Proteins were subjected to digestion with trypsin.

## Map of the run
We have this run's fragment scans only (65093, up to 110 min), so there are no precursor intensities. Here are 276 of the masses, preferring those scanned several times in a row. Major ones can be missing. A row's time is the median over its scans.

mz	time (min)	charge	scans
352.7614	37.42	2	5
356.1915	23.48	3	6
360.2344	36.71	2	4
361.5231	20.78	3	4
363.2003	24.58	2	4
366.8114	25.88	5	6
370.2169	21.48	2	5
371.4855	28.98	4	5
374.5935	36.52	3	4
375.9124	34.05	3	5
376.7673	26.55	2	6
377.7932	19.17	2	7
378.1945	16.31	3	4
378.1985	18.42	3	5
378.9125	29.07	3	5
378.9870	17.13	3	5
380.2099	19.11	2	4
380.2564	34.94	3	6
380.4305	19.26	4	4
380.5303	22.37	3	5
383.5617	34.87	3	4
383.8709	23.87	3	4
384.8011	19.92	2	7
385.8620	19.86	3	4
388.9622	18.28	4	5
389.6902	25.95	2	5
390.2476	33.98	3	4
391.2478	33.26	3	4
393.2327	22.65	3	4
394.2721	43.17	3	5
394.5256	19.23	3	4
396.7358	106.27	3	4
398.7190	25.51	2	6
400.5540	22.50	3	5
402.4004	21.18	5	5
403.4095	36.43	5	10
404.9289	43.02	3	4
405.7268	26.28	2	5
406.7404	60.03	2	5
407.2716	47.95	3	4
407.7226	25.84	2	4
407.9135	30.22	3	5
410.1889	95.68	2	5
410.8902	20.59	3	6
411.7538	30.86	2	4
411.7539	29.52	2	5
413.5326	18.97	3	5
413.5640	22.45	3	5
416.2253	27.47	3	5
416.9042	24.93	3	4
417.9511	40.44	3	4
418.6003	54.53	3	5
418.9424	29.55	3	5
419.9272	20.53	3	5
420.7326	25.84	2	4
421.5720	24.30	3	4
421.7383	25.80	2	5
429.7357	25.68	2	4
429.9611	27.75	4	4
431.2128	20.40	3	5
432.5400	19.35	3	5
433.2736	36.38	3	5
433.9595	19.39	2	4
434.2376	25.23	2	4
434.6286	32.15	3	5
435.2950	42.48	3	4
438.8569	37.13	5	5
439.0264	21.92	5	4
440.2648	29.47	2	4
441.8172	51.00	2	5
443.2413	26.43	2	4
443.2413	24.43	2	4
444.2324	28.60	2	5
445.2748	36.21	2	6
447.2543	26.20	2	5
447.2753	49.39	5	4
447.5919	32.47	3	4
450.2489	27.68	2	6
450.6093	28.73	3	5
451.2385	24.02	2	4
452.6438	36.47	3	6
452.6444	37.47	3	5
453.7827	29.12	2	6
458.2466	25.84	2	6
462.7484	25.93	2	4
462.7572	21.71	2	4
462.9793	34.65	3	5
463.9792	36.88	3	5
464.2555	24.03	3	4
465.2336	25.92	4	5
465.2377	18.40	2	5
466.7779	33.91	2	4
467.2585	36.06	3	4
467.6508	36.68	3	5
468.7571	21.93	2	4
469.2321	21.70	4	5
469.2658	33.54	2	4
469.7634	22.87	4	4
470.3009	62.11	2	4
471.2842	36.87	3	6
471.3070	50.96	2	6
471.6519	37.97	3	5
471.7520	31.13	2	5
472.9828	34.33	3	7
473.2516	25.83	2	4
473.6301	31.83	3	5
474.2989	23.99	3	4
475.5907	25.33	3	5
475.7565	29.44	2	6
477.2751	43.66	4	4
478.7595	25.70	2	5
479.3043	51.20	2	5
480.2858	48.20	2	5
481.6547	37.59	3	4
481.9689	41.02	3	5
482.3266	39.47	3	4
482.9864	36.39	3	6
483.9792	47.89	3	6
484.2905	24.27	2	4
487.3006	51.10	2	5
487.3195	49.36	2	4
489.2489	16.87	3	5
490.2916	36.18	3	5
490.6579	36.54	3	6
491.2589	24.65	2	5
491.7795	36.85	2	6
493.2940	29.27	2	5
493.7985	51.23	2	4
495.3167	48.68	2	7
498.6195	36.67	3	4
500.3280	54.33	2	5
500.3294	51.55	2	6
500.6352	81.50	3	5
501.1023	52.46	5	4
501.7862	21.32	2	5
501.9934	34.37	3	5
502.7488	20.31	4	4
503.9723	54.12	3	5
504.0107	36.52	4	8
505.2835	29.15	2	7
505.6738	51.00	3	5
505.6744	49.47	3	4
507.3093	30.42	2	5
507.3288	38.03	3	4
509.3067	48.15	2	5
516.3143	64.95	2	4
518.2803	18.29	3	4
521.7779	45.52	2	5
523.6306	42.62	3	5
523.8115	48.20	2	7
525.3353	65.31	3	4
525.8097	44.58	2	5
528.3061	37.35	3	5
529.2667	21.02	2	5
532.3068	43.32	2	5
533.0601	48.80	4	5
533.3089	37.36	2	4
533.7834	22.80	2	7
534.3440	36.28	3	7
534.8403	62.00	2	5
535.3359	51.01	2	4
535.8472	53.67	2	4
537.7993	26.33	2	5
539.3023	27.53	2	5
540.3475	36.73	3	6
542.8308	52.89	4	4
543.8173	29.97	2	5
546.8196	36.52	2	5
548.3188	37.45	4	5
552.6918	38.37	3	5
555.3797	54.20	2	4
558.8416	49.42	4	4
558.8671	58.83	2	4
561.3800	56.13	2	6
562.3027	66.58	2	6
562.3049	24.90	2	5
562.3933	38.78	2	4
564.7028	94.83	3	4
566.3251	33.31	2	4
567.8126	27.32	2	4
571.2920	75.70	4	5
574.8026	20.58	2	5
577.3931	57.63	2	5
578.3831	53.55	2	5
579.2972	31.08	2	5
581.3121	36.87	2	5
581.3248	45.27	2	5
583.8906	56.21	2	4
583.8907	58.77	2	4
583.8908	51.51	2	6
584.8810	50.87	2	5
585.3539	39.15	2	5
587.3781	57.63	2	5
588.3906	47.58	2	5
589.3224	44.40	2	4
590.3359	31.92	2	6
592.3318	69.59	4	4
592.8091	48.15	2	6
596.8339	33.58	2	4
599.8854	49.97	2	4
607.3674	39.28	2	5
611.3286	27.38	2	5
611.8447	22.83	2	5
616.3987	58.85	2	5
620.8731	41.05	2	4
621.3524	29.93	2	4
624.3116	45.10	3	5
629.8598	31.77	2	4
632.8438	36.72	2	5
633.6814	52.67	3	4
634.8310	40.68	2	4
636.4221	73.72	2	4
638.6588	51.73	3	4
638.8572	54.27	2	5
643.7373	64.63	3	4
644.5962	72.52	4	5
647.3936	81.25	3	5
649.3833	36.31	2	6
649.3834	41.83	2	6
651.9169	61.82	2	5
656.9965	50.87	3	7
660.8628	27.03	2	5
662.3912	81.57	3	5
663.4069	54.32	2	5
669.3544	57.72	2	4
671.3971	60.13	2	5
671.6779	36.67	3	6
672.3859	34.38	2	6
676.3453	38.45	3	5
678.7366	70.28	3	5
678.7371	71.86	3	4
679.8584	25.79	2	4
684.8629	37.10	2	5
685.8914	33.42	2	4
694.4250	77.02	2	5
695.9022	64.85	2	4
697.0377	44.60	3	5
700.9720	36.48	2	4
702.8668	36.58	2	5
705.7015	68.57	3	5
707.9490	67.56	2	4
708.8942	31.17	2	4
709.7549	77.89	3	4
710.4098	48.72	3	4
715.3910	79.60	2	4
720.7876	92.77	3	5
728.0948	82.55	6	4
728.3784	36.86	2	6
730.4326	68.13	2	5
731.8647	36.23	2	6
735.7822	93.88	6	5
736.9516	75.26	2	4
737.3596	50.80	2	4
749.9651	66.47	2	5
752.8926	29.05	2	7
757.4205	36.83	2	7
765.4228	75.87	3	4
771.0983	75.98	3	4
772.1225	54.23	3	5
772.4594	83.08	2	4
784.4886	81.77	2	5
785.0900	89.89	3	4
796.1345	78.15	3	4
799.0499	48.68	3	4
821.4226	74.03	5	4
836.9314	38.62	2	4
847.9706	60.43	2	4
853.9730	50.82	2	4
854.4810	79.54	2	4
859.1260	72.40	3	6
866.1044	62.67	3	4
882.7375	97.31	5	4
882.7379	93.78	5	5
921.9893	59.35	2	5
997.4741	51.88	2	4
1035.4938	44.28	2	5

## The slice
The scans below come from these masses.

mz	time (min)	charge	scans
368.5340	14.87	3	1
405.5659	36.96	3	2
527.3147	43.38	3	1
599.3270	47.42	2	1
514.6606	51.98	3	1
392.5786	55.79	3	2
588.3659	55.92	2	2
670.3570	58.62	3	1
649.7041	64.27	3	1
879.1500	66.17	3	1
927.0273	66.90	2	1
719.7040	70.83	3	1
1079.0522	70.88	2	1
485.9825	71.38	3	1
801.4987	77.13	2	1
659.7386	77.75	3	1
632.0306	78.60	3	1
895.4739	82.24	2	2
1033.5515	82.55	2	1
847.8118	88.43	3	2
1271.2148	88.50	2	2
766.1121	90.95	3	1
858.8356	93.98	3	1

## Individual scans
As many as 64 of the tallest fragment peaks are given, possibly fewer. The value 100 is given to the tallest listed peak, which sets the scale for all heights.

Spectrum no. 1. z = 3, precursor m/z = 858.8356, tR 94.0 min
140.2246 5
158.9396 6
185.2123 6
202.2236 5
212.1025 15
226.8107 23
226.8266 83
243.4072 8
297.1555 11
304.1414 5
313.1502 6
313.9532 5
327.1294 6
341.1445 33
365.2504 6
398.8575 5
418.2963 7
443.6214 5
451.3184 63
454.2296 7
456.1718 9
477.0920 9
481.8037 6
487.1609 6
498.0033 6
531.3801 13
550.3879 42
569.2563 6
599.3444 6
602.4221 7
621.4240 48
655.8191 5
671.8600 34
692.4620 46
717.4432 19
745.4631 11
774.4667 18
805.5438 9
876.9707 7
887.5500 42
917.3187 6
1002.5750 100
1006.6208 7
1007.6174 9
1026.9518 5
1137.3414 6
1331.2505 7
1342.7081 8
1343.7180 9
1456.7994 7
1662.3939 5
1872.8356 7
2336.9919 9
Best hit: [TMTpro]-LIADGIDPNELLNSLAAVK[TMTpro], 0.99
Interpreted peaks: 451.3184 = y1 | 550.3879 = y2 | 621.4240 = y3 | 692.4620 = y4 | 805.5438 = y5 | 1006.6208 = y7 | 418.2963 = b1 | 531.3801 = b2 | 602.4221 = b3 | 717.4432 = b4 | 774.4667 = b5 | 887.5500 = b6 | 1002.5750 = b7 | 1342.7081 = b10 | 212.1025 = internal PN | 327.1294 = internal DPN | 341.1445 = internal PNE | 454.2296 = internal PNEL | 456.1718 = internal DPNE | 1007.6174 = y7 M+1 | 1343.7180 = b10 M+1

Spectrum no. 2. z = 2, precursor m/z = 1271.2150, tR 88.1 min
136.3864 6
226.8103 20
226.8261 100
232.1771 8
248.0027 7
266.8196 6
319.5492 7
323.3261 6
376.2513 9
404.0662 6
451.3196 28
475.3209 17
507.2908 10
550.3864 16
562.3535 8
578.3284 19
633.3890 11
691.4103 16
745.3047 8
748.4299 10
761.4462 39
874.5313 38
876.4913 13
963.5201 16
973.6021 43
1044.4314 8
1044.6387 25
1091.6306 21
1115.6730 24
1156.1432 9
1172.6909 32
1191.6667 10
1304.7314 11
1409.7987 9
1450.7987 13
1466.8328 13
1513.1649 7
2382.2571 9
Best hit: [TMTpro]-MAALGQSIGGIFPSDEIVK[TMTpro], 0.99
Interpreted peaks: 451.3196 = y1 | 550.3864 = y2 | 1091.6306 = y7 | 507.2908 = b2 | 578.3284 = b3 | 691.4103 = b4 | 748.4299 = b5 | 876.4913 = b6 | 963.5201 = b7 | 1450.7987 = b12

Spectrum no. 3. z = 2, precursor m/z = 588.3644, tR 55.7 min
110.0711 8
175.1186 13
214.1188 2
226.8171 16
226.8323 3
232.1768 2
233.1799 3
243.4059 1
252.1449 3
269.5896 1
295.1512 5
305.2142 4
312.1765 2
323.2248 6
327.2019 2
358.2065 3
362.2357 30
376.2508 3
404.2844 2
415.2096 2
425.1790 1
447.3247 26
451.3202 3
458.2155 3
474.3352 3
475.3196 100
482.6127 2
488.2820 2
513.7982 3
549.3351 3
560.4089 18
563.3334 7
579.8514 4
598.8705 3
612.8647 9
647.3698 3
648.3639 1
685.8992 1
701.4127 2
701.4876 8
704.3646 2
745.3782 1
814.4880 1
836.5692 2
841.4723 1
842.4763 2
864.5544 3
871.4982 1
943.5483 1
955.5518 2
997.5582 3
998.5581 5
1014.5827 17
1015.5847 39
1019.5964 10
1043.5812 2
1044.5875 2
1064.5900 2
Best hit: [TMTpro]-GILLYHR, 0.90
Interpreted peaks: 175.1186 = y1 | 312.1765 = y2 | 701.4127 = y5 | 814.4880 = y6 | 362.2357 = b1 | 475.3196 = b2 | 701.4876 = b4 | 864.5544 = b5 | 295.1512 = y2-NH3 | 458.2155 = y3-NH3 | 447.3247 = a2 | 560.4089 = a3 | 579.8514 = precursor-NH3^2+ | 110.0711 = H immonium | 305.2142 = tag ion

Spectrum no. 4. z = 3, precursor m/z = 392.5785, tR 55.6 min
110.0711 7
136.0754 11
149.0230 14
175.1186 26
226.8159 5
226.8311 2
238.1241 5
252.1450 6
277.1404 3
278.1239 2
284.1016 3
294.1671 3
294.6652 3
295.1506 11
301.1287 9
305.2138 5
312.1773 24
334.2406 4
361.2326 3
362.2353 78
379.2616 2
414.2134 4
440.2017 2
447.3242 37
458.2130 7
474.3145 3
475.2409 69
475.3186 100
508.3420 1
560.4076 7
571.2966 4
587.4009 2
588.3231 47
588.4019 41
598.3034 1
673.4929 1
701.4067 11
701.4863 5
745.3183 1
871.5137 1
The same neutral mass as scan 3, at another charge and at about the same time. Recurring here: scan 3's b1, b2, b4, y1, y2 and y5.
Best hit: [TMTpro]-GILLYHR, 0.99
Interpreted peaks: 175.1186 = y1 | 312.1773 = y2 | 475.2409 = y3 | 238.1241 = y3^2+ | 588.3231 = y4 | 294.6652 = y4^2+ | 701.4067 = y5 | 362.2353 = b1 | 475.3186 = b2 | 588.4019 = b3 | 701.4863 = b4 | 294.1671 = y2-H2O | 295.1506 = y2-NH3 | 458.2130 = y3-NH3 | 571.2966 = y4-NH3 | 334.2406 = a1 | 447.3242 = a2 | 560.4076 = a3 | 673.4929 = a4 | 301.1287 = internal YH | 414.2134 = internal LYH | 110.0711 = H immonium | 136.0754 = Y immonium | 305.2138 = tag ion

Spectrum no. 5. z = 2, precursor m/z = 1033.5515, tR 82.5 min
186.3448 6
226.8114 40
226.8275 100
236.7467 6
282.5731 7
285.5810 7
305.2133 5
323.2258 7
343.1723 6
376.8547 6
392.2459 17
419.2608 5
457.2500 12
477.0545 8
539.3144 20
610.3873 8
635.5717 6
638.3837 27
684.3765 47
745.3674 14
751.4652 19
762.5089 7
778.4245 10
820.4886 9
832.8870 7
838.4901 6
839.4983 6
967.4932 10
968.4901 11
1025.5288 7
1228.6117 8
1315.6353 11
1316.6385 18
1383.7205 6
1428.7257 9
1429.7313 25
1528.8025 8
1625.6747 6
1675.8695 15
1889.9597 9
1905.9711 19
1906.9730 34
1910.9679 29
Best hit: [TMTpro]-SFVLSFNPADVQPNAR, 0.99
Interpreted peaks: 457.2500 = y4 | 684.3765 = y6 | 967.4932 = y9 | 1228.6117 = y11 | 1315.6353 = y12 | 1428.7257 = y13 | 392.2459 = b1 | 539.3144 = b2 | 638.3837 = b3 | 751.4652 = b4 | 838.4901 = b5 | 343.1723 = y3-NH3 | 820.4886 = b5-H2O | 610.3873 = a3 | 305.2133 = tag ion | 839.4983 = b5 M+1 | 968.4901 = y9 M+1 | 1316.6385 = y12 M+1

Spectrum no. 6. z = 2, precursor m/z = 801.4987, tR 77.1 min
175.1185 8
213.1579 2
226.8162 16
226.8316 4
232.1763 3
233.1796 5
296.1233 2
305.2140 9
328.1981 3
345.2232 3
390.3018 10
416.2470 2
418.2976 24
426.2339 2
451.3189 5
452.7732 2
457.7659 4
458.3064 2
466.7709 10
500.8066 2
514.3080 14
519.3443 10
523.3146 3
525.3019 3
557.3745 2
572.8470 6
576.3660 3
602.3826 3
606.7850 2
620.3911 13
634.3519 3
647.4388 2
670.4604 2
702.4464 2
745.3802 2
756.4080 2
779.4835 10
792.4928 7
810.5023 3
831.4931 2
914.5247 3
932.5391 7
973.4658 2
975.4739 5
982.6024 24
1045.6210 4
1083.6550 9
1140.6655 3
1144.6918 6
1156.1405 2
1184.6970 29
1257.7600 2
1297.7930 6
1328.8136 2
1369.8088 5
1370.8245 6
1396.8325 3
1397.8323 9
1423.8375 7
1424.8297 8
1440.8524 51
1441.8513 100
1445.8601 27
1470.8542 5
Best hit: [TMTpro]-LTTPNTIVLAVR, 0.99
Interpreted peaks: 175.1185 = y1 | 345.2232 = y3 | 458.3064 = y4 | 557.3745 = y5 | 670.4604 = y6 | 982.6024 = y9 | 1083.6550 = y10 | 1184.6970 = y11 | 418.2976 = b1 | 519.3443 = b2 | 620.3911 = b3 | 831.4931 = b5 | 932.5391 = b6 | 1045.6210 = b7 | 1144.6918 = b8 | 1257.7600 = b9 | 1328.8136 = b10 | 328.1981 = y3-NH3 | 602.3826 = b3-H2O | 914.5247 = b6-H2O | 390.3018 = a1 | 792.4928 = precursor-H2O^2+ | 426.2339 = internal PNTI | 525.3019 = internal PNTIV | 305.2140 = tag ion

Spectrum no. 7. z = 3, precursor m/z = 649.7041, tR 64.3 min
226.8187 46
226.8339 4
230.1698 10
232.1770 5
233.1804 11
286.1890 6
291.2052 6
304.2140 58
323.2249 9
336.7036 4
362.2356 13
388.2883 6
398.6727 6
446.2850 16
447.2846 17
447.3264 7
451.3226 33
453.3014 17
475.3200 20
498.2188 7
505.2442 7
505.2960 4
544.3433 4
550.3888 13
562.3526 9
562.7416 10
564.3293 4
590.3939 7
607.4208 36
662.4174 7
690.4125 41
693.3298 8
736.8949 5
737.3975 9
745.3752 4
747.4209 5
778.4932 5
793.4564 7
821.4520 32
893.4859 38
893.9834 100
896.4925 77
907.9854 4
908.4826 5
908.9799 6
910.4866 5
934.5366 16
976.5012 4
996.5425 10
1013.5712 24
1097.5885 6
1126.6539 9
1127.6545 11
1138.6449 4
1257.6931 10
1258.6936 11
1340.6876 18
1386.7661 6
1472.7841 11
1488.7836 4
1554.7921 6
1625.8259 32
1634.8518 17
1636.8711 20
Best hit: [TMTpro]-GISQMIYGADK[TMTpro]R, 0.99
Interpreted peaks: 607.4208 = y2 | 304.2140 = y2^2+ | 1013.5712 = y6 | 1126.6539 = y7 | 1257.6931 = y8 | 1472.7841 = y10 | 736.8949 = y10^2+ | 362.2356 = b1 | 475.3200 = b2 | 562.3526 = b3 | 690.4125 = b4 | 821.4520 = b5 | 934.5366 = b6 | 1097.5885 = b7 | 1340.6876 = b10 | 590.3939 = y2-NH3 | 996.5425 = y6-NH3 | 544.3433 = b3-H2O | 447.3264 = a2 | 662.4174 = a4 | 793.4564 = a5 | 737.3975 = y10^2+ M+1 | 1127.6545 = y7 M+1 | 1258.6936 = y8 M+1

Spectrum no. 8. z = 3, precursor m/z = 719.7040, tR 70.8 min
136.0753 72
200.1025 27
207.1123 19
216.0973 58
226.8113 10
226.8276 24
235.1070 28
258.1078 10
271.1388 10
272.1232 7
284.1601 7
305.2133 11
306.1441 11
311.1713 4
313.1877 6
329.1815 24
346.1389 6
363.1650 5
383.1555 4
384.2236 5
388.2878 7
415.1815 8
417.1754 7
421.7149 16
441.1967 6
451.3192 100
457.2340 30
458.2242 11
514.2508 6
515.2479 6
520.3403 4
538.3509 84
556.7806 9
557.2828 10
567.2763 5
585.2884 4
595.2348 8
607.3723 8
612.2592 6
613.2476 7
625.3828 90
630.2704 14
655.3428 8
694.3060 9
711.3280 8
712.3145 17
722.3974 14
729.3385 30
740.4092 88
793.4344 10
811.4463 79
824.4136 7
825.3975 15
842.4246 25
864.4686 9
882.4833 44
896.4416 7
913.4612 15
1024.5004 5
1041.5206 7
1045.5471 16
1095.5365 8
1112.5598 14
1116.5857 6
Best hit: TNLEGDVLAQAYAADSSK[TMTpro], 0.99
Interpreted peaks: 451.3192 = y1 | 538.3509 = y2 | 625.3828 = y3 | 740.4092 = y4 | 811.4463 = y5 | 882.4833 = y6 | 1045.5471 = y7 | 1116.5857 = y8 | 216.0973 = b2 | 329.1815 = b3 | 458.2242 = b4 | 515.2479 = b5 | 630.2704 = b6 | 729.3385 = b7 | 842.4246 = b8 | 913.4612 = b9 | 1041.5206 = b10 | 1112.5598 = b11 | 520.3403 = y2-H2O | 607.3723 = y3-H2O | 722.3974 = y4-H2O | 793.4344 = y5-H2O | 864.4686 = y6-H2O | 311.1713 = b3-H2O | 441.1967 = b4-NH3 | 612.2592 = b6-H2O | 613.2476 = b6-NH3 | 711.3280 = b7-H2O | 712.3145 = b7-NH3 | 824.4136 = b8-H2O | 825.3975 = b8-NH3 | 896.4416 = b9-NH3 | 1024.5004 = b10-NH3 | 1095.5365 = b11-NH3 | 200.1025 = internal AQ | 207.1123 = internal AY-CO | 235.1070 = internal AY | 258.1078 = internal AAD | 271.1388 = internal AQA | 272.1232 = internal GDV | 306.1441 = internal AYA | 313.1877 = internal LAQ | 363.1650 = internal QAY | 384.2236 = internal LAQA | 415.1815 = internal LEGD | 136.0753 = Y immonium | 305.2133 = tag ion

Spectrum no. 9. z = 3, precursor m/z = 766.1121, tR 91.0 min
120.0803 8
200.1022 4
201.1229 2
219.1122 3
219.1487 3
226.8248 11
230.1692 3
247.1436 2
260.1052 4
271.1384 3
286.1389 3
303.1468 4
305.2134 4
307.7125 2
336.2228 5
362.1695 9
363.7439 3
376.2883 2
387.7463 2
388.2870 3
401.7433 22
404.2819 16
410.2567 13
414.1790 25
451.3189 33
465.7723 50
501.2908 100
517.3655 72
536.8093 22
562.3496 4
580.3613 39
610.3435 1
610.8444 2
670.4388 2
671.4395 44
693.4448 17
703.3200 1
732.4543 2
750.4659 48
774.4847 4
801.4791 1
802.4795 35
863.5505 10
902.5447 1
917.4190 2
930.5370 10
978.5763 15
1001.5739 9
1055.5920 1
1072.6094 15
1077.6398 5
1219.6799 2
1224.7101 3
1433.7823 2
Best hit: [TMTpro]-VLPGMQAAFVDIGLEK[TMTpro], 0.99
Interpreted peaks: 451.3189 = y1 | 580.3613 = y2 | 693.4448 = y3 | 750.4659 = y4 | 863.5505 = y5 | 978.5763 = y6 | 1077.6398 = y7 | 1224.7101 = y8 | 404.2819 = b1 | 517.3655 = b2 | 671.4395 = b4 | 802.4795 = b5 | 930.5370 = b6 | 1001.5739 = b7 | 1072.6094 = b8 | 1219.6799 = b9 | 1433.7823 = b11 | 562.3496 = y2-H2O | 732.4543 = y4-H2O | 1055.5920 = b8-NH3 | 376.2883 = a1 | 774.4847 = a5 | 902.5447 = a6 | 200.1022 = internal QA | 219.1122 = internal AF | 219.1487 = internal FV-CO | 247.1436 = internal FV | 260.1052 = internal MQ | 271.1384 = internal QAA | 286.1389 = internal DIG | 362.1695 = internal FVD | 414.1790 = internal PGMQ | 120.0803 = F immonium | 305.2134 = tag ion

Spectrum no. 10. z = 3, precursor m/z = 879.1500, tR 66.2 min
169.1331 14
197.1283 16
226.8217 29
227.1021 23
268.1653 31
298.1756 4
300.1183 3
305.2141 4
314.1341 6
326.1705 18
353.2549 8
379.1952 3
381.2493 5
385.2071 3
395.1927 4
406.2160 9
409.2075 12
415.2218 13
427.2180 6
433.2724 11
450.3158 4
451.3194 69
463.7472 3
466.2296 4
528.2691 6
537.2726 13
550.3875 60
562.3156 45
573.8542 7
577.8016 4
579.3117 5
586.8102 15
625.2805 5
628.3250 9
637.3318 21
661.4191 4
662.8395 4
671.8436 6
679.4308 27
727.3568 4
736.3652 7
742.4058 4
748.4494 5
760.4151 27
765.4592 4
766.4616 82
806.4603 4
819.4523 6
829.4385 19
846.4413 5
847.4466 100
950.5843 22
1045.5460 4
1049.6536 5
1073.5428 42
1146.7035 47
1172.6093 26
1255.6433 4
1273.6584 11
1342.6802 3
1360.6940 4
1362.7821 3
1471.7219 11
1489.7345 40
Best hit: [TMTpro]-QEPTSPEVTSEPVAISEVK[TMTpro], 0.99
Interpreted peaks: 451.3194 = y1 | 550.3875 = y2 | 679.4308 = y3 | 766.4616 = y4 | 950.5843 = y6 | 1049.6536 = y7 | 1146.7035 = y8 | 573.8542 = y8^2+ | 1362.7821 = y10 | 433.2724 = b1 | 562.3156 = b2 | 760.4151 = b4 | 847.4466 = b5 | 1073.5428 = b7 | 1172.6093 = b8 | 1273.6584 = b9 | 1360.6940 = b10 | 1489.7345 = b11 | 661.4191 = y3-H2O | 748.4494 = y4-H2O | 742.4058 = b4-H2O | 829.4385 = b5-H2O | 1255.6433 = b9-H2O | 1342.6802 = b10-H2O | 1471.7219 = b11-H2O | 819.4523 = a5 | 1045.5460 = a7 | 169.1331 = internal PV-CO | 197.1283 = internal PV | 227.1021 = internal EP | 268.1653 = internal PVA | 314.1341 = internal SPE | 326.1705 = internal PEV | 381.2493 = internal PVAI | 427.2180 = internal PEVT | 305.2141 = tag ion

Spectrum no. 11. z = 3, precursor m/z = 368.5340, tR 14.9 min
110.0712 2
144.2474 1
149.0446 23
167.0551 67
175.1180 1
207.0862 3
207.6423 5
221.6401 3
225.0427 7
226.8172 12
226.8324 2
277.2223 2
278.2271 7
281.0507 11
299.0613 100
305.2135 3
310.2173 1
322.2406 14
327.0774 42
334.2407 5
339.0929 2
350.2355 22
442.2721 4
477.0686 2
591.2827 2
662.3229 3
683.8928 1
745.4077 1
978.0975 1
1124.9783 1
Best hit: [TMTpro]-HAGNSGTR, 0.90
Interpreted peaks: 175.1180 = y1 | 591.2827 = y6 | 662.3229 = y7 | 442.2721 = b1 | 221.6401 = b1^2+ | 110.0712 = H immonium | 305.2135 = tag ion

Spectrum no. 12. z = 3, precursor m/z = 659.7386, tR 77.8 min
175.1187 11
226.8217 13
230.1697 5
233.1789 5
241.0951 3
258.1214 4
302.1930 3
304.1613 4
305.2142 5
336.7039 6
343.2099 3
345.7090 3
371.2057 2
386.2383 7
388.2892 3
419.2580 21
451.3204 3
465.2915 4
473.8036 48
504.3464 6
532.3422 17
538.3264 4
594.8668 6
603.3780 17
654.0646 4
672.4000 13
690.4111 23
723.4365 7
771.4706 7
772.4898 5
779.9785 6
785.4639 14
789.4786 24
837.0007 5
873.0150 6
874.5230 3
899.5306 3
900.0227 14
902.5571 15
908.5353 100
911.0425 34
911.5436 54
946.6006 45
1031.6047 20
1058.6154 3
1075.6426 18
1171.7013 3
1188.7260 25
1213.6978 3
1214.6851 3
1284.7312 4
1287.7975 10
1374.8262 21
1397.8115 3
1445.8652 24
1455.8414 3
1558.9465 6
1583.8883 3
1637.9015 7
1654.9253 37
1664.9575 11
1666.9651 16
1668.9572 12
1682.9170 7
Best hit: [TMTpro]-NIASVLEPLK[TMTpro]ER, 0.99
Interpreted peaks: 175.1187 = y1 | 304.1613 = y2 | 946.6006 = y5 | 473.8036 = y5^2+ | 1075.6426 = y6 | 538.3264 = y6^2+ | 1188.7260 = y7 | 594.8668 = y7^2+ | 1287.7975 = y8 | 1374.8262 = y9 | 1445.8652 = y10 | 723.4365 = y10^2+ | 1558.9465 = y11 | 779.9785 = y11^2+ | 419.2580 = b1 | 532.3422 = b2 | 603.3780 = b3 | 690.4111 = b4 | 789.4786 = b5 | 902.5571 = b6 | 1031.6047 = b7 | 465.2915 = y5-NH3^2+ | 1058.6154 = y6-NH3 | 1171.7013 = y7-NH3 | 672.4000 = b4-H2O | 771.4706 = b5-H2O | 504.3464 = a2 | 654.0646 = precursor-NH3^3+ | 772.4898 = internal EPLK[TMTpro] | 305.2142 = tag ion

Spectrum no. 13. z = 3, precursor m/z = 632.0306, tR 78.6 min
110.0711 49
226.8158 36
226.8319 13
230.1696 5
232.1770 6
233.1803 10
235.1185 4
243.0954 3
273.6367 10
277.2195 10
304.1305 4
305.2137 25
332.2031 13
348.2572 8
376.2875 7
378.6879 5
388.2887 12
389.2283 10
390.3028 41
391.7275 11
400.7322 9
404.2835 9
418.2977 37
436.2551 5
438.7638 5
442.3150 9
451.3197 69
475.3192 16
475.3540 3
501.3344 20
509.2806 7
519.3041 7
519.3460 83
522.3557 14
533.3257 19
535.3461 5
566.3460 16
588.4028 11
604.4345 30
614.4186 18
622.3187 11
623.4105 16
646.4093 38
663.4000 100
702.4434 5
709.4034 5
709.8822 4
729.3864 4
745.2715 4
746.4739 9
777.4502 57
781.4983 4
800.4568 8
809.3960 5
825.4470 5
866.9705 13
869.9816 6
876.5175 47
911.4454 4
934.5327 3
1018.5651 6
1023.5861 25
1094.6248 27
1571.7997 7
Best hit: [TMTpro]-VELMVFAHPDK[TMTpro], 0.99
Interpreted peaks: 451.3197 = y1 | 566.3460 = y2 | 663.4000 = y3 | 332.2031 = y3^2+ | 800.4568 = y4 | 400.7322 = y4^2+ | 436.2551 = y5^2+ | 1018.5651 = y6 | 404.2835 = b1 | 533.3257 = b2 | 646.4093 = b3 | 777.4502 = b4 | 876.5175 = b5 | 1023.5861 = b6 | 1094.6248 = b7 | 391.7275 = y4-H2O^2+ | 376.2875 = a1 | 235.1185 = internal HP | 110.0711 = H immonium | 305.2137 = tag ion

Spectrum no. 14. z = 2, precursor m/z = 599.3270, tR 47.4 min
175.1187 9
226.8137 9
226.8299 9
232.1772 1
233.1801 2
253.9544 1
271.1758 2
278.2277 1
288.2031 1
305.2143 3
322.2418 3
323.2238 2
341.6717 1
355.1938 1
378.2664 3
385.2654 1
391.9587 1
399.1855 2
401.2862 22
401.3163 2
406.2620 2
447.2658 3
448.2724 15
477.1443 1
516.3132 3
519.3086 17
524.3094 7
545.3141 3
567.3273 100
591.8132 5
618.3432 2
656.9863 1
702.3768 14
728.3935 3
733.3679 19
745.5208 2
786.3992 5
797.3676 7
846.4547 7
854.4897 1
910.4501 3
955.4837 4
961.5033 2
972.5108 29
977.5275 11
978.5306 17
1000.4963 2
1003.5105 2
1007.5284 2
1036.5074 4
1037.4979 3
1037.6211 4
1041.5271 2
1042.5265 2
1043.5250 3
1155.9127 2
Best hit: [TMTpro]-TM[Oxidation]EDILR, 0.80; else [TMTpro]-TM[Oxidation]EDLLR, 0.10
The I/L forms fit the peaks equally well.
Interpreted peaks under the best match: 175.1187 = y1 | 288.2031 = y2 | 401.2862 = y3 | 516.3132 = y4 | 406.2620 = b1 | 797.3676 = b4 | 910.4501 = b5 | 271.1758 = y2-NH3 | 728.3935 = y6-CH4SO | 618.3432 = b3-CH4SO | 733.3679 = b4-CH4SO | 846.4547 = b5-CH4SO | 378.2664 = a1 | 567.3273 = precursor-CH4SO^2+ | 305.2143 = tag ion

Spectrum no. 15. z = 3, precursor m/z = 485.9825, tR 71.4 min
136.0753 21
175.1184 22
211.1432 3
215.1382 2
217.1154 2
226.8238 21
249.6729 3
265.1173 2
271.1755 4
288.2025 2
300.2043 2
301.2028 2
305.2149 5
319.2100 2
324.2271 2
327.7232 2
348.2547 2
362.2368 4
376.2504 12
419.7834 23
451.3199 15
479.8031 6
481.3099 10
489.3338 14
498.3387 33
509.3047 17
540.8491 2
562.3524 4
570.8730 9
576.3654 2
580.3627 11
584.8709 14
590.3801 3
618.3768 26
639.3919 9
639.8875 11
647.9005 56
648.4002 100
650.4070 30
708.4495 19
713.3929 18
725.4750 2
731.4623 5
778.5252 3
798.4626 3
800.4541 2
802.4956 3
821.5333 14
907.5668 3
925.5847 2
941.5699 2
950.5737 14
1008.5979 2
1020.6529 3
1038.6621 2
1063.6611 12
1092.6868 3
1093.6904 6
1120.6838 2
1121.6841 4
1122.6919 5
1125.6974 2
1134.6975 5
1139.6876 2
Best hit: [TMTpro]-ALELARPLLR, 0.99
Interpreted peaks: 175.1184 = y1 | 288.2025 = y2 | 498.3387 = y4 | 249.6729 = y4^2+ | 327.7232 = y5^2+ | 725.4750 = y6 | 419.7834 = y7^2+ | 540.8491 = y9^2+ | 376.2504 = b1 | 489.3338 = b2 | 618.3768 = b3 | 731.4623 = b4 | 802.4956 = b5 | 479.8031 = b6^2+ | 584.8709 = b8^2+ | 271.1755 = y2-NH3 | 481.3099 = y4-NH3 | 319.2100 = y5-NH3^2+ | 708.4495 = y6-NH3 | 821.5333 = y7-NH3 | 950.5737 = y8-NH3 | 1063.6611 = y9-NH3 | 941.5699 = b6-NH3 | 348.2547 = a1 | 590.3801 = a3 | 324.2271 = internal PLL | 305.2149 = tag ion

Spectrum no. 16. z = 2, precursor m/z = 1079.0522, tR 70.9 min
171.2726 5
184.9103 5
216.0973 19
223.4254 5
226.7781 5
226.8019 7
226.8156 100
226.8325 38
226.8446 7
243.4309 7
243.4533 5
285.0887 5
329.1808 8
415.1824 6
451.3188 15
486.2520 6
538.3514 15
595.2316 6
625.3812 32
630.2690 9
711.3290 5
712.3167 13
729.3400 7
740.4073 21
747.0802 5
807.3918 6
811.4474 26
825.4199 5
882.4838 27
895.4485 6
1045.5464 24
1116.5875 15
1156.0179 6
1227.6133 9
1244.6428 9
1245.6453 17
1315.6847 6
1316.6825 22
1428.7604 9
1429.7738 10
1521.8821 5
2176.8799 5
The same neutral mass as scan 8, in a different charge state and at about the same time. The peaks in common include scan 8's y1, y2, y3, y4, y5, y6, y7 and y8.
Best hit: TNLEGDVLAQAYAADSSK[TMTpro], 0.99
Interpreted peaks: 451.3188 = y1 | 538.3514 = y2 | 625.3812 = y3 | 740.4073 = y4 | 811.4474 = y5 | 882.4838 = y6 | 1045.5464 = y7 | 1116.5875 = y8 | 1244.6428 = y9 | 1315.6847 = y10 | 1428.7604 = y11 | 216.0973 = b2 | 329.1808 = b3 | 630.2690 = b6 | 729.3400 = b7 | 1227.6133 = y9-NH3 | 711.3290 = b7-H2O | 712.3167 = b7-NH3 | 895.4485 = b9-H2O | 415.1824 = internal LEGD | 1429.7738 = y11 M+1

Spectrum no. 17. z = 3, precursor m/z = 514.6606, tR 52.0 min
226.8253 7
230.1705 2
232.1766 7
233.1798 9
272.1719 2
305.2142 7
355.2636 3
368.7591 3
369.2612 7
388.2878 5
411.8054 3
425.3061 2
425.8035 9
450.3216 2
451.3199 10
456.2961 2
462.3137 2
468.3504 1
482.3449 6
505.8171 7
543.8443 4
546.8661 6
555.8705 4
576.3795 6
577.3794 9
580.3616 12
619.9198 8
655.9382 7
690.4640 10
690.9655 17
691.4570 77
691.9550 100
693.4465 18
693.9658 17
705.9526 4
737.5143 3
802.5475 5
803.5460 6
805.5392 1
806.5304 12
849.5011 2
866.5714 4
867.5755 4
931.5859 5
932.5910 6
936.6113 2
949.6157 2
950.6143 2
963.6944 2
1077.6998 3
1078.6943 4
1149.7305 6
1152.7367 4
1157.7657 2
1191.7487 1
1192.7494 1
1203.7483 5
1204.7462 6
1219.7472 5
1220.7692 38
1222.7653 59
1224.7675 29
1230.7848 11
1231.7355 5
Best hit: no confident match

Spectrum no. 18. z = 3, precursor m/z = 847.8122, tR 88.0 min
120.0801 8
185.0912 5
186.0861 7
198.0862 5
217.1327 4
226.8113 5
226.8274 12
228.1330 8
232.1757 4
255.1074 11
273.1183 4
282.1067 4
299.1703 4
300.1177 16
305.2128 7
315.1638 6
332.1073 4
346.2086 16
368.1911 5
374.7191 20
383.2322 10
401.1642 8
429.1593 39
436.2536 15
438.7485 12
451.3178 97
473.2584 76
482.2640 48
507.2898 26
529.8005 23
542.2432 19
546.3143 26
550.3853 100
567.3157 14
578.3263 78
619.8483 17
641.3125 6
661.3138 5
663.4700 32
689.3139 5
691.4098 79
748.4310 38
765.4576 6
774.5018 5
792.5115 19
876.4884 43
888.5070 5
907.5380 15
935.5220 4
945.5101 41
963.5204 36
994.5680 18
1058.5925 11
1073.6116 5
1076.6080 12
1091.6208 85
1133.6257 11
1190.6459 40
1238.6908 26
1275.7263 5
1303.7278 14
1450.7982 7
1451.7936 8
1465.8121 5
Same neutral mass as scan 2, in a different charge state and at about the same time. The peaks in common include that scan's b4, b5, b6, b7, b12, y1, y2 and y7.
Best hit: [TMTpro]-MAALGQSIGGIFPSDEIVK[TMTpro], 0.99
Interpreted peaks: 451.3178 = y1 | 550.3853 = y2 | 663.4700 = y3 | 792.5115 = y4 | 907.5380 = y5 | 994.5680 = y6 | 1091.6208 = y7 | 546.3143 = y7^2+ | 1238.6908 = y8 | 619.8483 = y8^2+ | 1465.8121 = y11 | 436.2536 = b1 | 507.2898 = b2 | 578.3263 = b3 | 691.4098 = b4 | 748.4310 = b5 | 876.4884 = b6 | 963.5204 = b7 | 1076.6080 = b8 | 1133.6257 = b9 | 1190.6459 = b10 | 1303.7278 = b11 | 1450.7982 = b12 | 774.5018 = y4-H2O | 1073.6116 = y7-H2O | 945.5101 = b7-H2O | 1058.5925 = b8-H2O | 935.5220 = a7 | 185.0912 = internal PS | 186.0861 = internal GQ | 228.1330 = internal IGG | 255.1074 = internal GQS-H2O | 273.1183 = internal GQS | 282.1067 = internal PSD-H2O | 299.1703 = internal LGQ | 300.1177 = internal PSD | 315.1638 = internal SIGG | 332.1073 = internal SDE | 429.1593 = internal PSDE | 542.2432 = internal PSDEI | 641.3125 = internal PSDEIV | 120.0801 = F immonium | 305.2128 = tag ion | 1451.7936 = b12 M+1

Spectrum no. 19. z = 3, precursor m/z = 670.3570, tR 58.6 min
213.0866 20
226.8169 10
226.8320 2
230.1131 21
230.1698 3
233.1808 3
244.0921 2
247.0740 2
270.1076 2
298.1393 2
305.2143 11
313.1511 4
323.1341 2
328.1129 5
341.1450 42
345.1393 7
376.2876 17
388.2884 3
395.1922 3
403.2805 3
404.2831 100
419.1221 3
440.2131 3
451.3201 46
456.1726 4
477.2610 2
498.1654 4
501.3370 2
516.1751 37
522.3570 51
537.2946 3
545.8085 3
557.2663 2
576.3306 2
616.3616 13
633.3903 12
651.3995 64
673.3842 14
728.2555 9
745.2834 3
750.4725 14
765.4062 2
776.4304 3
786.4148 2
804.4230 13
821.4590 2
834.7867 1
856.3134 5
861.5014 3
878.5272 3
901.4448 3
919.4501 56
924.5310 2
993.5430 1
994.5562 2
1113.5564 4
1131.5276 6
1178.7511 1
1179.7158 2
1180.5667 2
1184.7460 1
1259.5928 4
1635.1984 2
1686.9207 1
Best hit: [TMTpro]-VPN[Deamidated]GMDPDQVEAK[TMTpro], 0.99
Interpreted peaks: 451.3201 = y1 | 522.3570 = y2 | 651.3995 = y3 | 750.4725 = y4 | 878.5272 = y5 | 993.5430 = y6 | 545.8085 = y7^2+ | 404.2831 = b1 | 501.3370 = b2 | 616.3616 = b3 | 673.3842 = b4 | 804.4230 = b5 | 919.4501 = b6 | 1131.5276 = b8 | 1259.5928 = b9 | 633.3903 = y3-H2O | 861.5014 = y5-NH3 | 537.2946 = y7-NH3^2+ | 786.4148 = b5-H2O | 901.4448 = b6-H2O | 376.2876 = a1 | 776.4304 = a5 | 213.0866 = internal PN[Deamidated] | 244.0921 = internal DQ | 247.0740 = internal MD | 270.1076 = internal PN[Deamidated]G | 328.1129 = internal DPD | 341.1450 = internal PDQ | 419.1221 = internal N[Deamidated]GMD | 440.2131 = internal PDQV | 456.1726 = internal DPDQ | 516.1751 = internal PN[Deamidated]GMD | 305.2143 = tag ion

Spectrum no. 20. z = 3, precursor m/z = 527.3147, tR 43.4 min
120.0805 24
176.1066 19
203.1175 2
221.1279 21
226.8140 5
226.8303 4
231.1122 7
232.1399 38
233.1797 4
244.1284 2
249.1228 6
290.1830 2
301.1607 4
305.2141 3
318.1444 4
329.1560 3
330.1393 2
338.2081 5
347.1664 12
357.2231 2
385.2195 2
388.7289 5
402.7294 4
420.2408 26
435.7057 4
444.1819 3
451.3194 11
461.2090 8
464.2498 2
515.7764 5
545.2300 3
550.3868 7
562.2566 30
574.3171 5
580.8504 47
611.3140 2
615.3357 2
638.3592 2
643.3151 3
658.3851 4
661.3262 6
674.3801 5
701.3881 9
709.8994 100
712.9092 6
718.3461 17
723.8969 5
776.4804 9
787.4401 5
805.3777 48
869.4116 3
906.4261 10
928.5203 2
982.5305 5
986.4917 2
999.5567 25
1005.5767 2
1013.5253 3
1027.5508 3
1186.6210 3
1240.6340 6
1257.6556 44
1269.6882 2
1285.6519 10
Best hit: [TMTpro]-DVRQ[Deamidated]PEVK[TMTpro], 0.98
Interpreted peaks: 451.3194 = y1 | 550.3868 = y2 | 776.4804 = y4 | 580.8504 = y7^2+ | 420.2408 = b1 | 338.2081 = b3^2+ | 402.7294 = b4^2+ | 515.7764 = b6^2+ | 658.3851 = b3-NH3 | 1013.5253 = b6-NH3 | 305.2141 = tag ion

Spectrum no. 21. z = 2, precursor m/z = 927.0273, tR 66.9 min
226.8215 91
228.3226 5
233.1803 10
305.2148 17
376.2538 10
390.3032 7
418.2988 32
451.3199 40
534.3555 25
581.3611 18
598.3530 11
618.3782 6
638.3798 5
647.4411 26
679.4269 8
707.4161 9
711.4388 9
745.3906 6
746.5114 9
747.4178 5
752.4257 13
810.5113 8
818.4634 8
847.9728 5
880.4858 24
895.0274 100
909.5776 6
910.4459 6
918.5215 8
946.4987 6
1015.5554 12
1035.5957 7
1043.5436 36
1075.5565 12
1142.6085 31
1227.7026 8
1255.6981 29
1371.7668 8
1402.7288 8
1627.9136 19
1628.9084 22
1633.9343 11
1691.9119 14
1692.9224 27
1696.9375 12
Best hit: [TMTpro]-LYGNQYVIM[Oxidation]K[TMTpro], 0.99
Interpreted peaks: 451.3199 = y1 | 598.3530 = y2 | 711.4388 = y3 | 810.5113 = y4 | 418.2988 = b1 | 581.3611 = b2 | 638.3798 = b3 | 752.4257 = b4 | 880.4858 = b5 | 1043.5436 = b6 | 1142.6085 = b7 | 1255.6981 = b8 | 1402.7288 = b9 | 534.3555 = y2-CH4SO | 647.4411 = y3-CH4SO | 746.5114 = y4-CH4SO | 909.5776 = y5-CH4SO | 390.3032 = a1 | 1015.5554 = a6 | 1227.7026 = a8 | 895.0274 = precursor-CH4SO^2+ | 918.5215 = precursor-NH3^2+ | 305.2148 = tag ion

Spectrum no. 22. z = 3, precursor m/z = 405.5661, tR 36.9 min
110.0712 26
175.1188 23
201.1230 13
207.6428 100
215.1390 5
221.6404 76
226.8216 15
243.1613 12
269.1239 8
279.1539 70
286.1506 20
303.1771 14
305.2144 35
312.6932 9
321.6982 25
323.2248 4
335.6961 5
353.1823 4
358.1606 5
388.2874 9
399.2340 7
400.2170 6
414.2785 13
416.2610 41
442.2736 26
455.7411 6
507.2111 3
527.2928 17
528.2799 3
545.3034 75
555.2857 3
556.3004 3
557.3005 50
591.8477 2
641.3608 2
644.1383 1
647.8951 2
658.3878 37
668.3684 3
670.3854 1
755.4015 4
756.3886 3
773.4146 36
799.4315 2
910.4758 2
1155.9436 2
Best hit: [TMTpro]-HDIELQR, 0.99
Interpreted peaks: 175.1188 = y1 | 303.1771 = y2 | 416.2610 = y3 | 545.3034 = y4 | 658.3878 = y5 | 773.4146 = y6 | 442.2736 = b1 | 221.6404 = b1^2+ | 557.3005 = b2 | 279.1539 = b2^2+ | 670.3854 = b3 | 335.6961 = b3^2+ | 799.4315 = b4 | 400.2170 = b4^2+ | 286.1506 = y2-NH3 | 399.2340 = y3-NH3 | 527.2928 = y4-H2O | 528.2799 = y4-NH3 | 641.3608 = y5-NH3 | 755.4015 = y6-H2O | 756.3886 = y6-NH3 | 414.2785 = a1 | 358.1606 = internal DIE | 110.0712 = H immonium | 305.2144 = tag ion

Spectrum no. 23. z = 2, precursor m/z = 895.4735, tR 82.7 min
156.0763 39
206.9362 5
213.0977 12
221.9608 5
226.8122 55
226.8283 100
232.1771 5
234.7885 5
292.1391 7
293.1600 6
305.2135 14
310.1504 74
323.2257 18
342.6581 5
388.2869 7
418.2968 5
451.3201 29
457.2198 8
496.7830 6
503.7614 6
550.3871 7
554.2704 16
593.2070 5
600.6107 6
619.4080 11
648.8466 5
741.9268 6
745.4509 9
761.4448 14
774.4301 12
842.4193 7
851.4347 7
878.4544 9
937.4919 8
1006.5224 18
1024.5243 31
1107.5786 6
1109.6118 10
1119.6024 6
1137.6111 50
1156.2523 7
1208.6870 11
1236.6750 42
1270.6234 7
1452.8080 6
Best hit: [TMTpro]-Q[Ammonia-loss]GITSYSLVPFPGH, 0.70
Interpreted peaks: 156.0763 = y1 | 213.0977 = y2 | 310.1504 = y3 | 457.2198 = y4 | 554.2704 = y5 | 774.4301 = b5 | 937.4919 = b6 | 1024.5243 = b7 | 1137.6111 = b8 | 1236.6750 = b9 | 292.1391 = y3-H2O | 1006.5224 = b7-H2O | 1119.6024 = b8-H2O | 1109.6118 = a8 | 1208.6870 = a9 | 305.2135 = tag ion

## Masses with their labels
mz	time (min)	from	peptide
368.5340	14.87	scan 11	[TMTpro]-HAGNSGTR
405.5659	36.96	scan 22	[TMTpro]-HDIELQR
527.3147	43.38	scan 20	[TMTpro]-DVRQ[Deamidated]PEVK[TMTpro]
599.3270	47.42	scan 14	[TMTpro]-TM[Oxidation]EDILR (I or L uncertain)
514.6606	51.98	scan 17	unlabelled
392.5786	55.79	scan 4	[TMTpro]-GILLYHR
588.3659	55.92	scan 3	[TMTpro]-GILLYHR
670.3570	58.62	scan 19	[TMTpro]-VPN[Deamidated]GMDPDQVEAK[TMTpro]
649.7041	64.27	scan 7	[TMTpro]-GISQMIYGADK[TMTpro]R
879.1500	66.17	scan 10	[TMTpro]-QEPTSPEVTSEPVAISEVK[TMTpro]
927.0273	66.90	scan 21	[TMTpro]-LYGNQYVIM[Oxidation]K[TMTpro]
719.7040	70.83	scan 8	TNLEGDVLAQAYAADSSK[TMTpro]
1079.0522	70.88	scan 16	TNLEGDVLAQAYAADSSK[TMTpro]
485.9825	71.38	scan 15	[TMTpro]-ALELARPLLR
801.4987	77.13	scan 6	[TMTpro]-LTTPNTIVLAVR
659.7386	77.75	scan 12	[TMTpro]-NIASVLEPLK[TMTpro]ER
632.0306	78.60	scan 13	[TMTpro]-VELMVFAHPDK[TMTpro]
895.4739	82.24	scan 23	[TMTpro]-Q[Ammonia-loss]GITSYSLVPFPGH (uncertain)
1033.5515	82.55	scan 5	[TMTpro]-SFVLSFNPADVQPNAR
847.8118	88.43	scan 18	[TMTpro]-MAALGQSIGGIFPSDEIVK[TMTpro]
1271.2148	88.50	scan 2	[TMTpro]-MAALGQSIGGIFPSDEIVK[TMTpro]
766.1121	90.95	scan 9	[TMTpro]-VLPGMQAAFVDIGLEK[TMTpro]
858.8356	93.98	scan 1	[TMTpro]-LIADGIDPNELLNSLAAVK[TMTpro]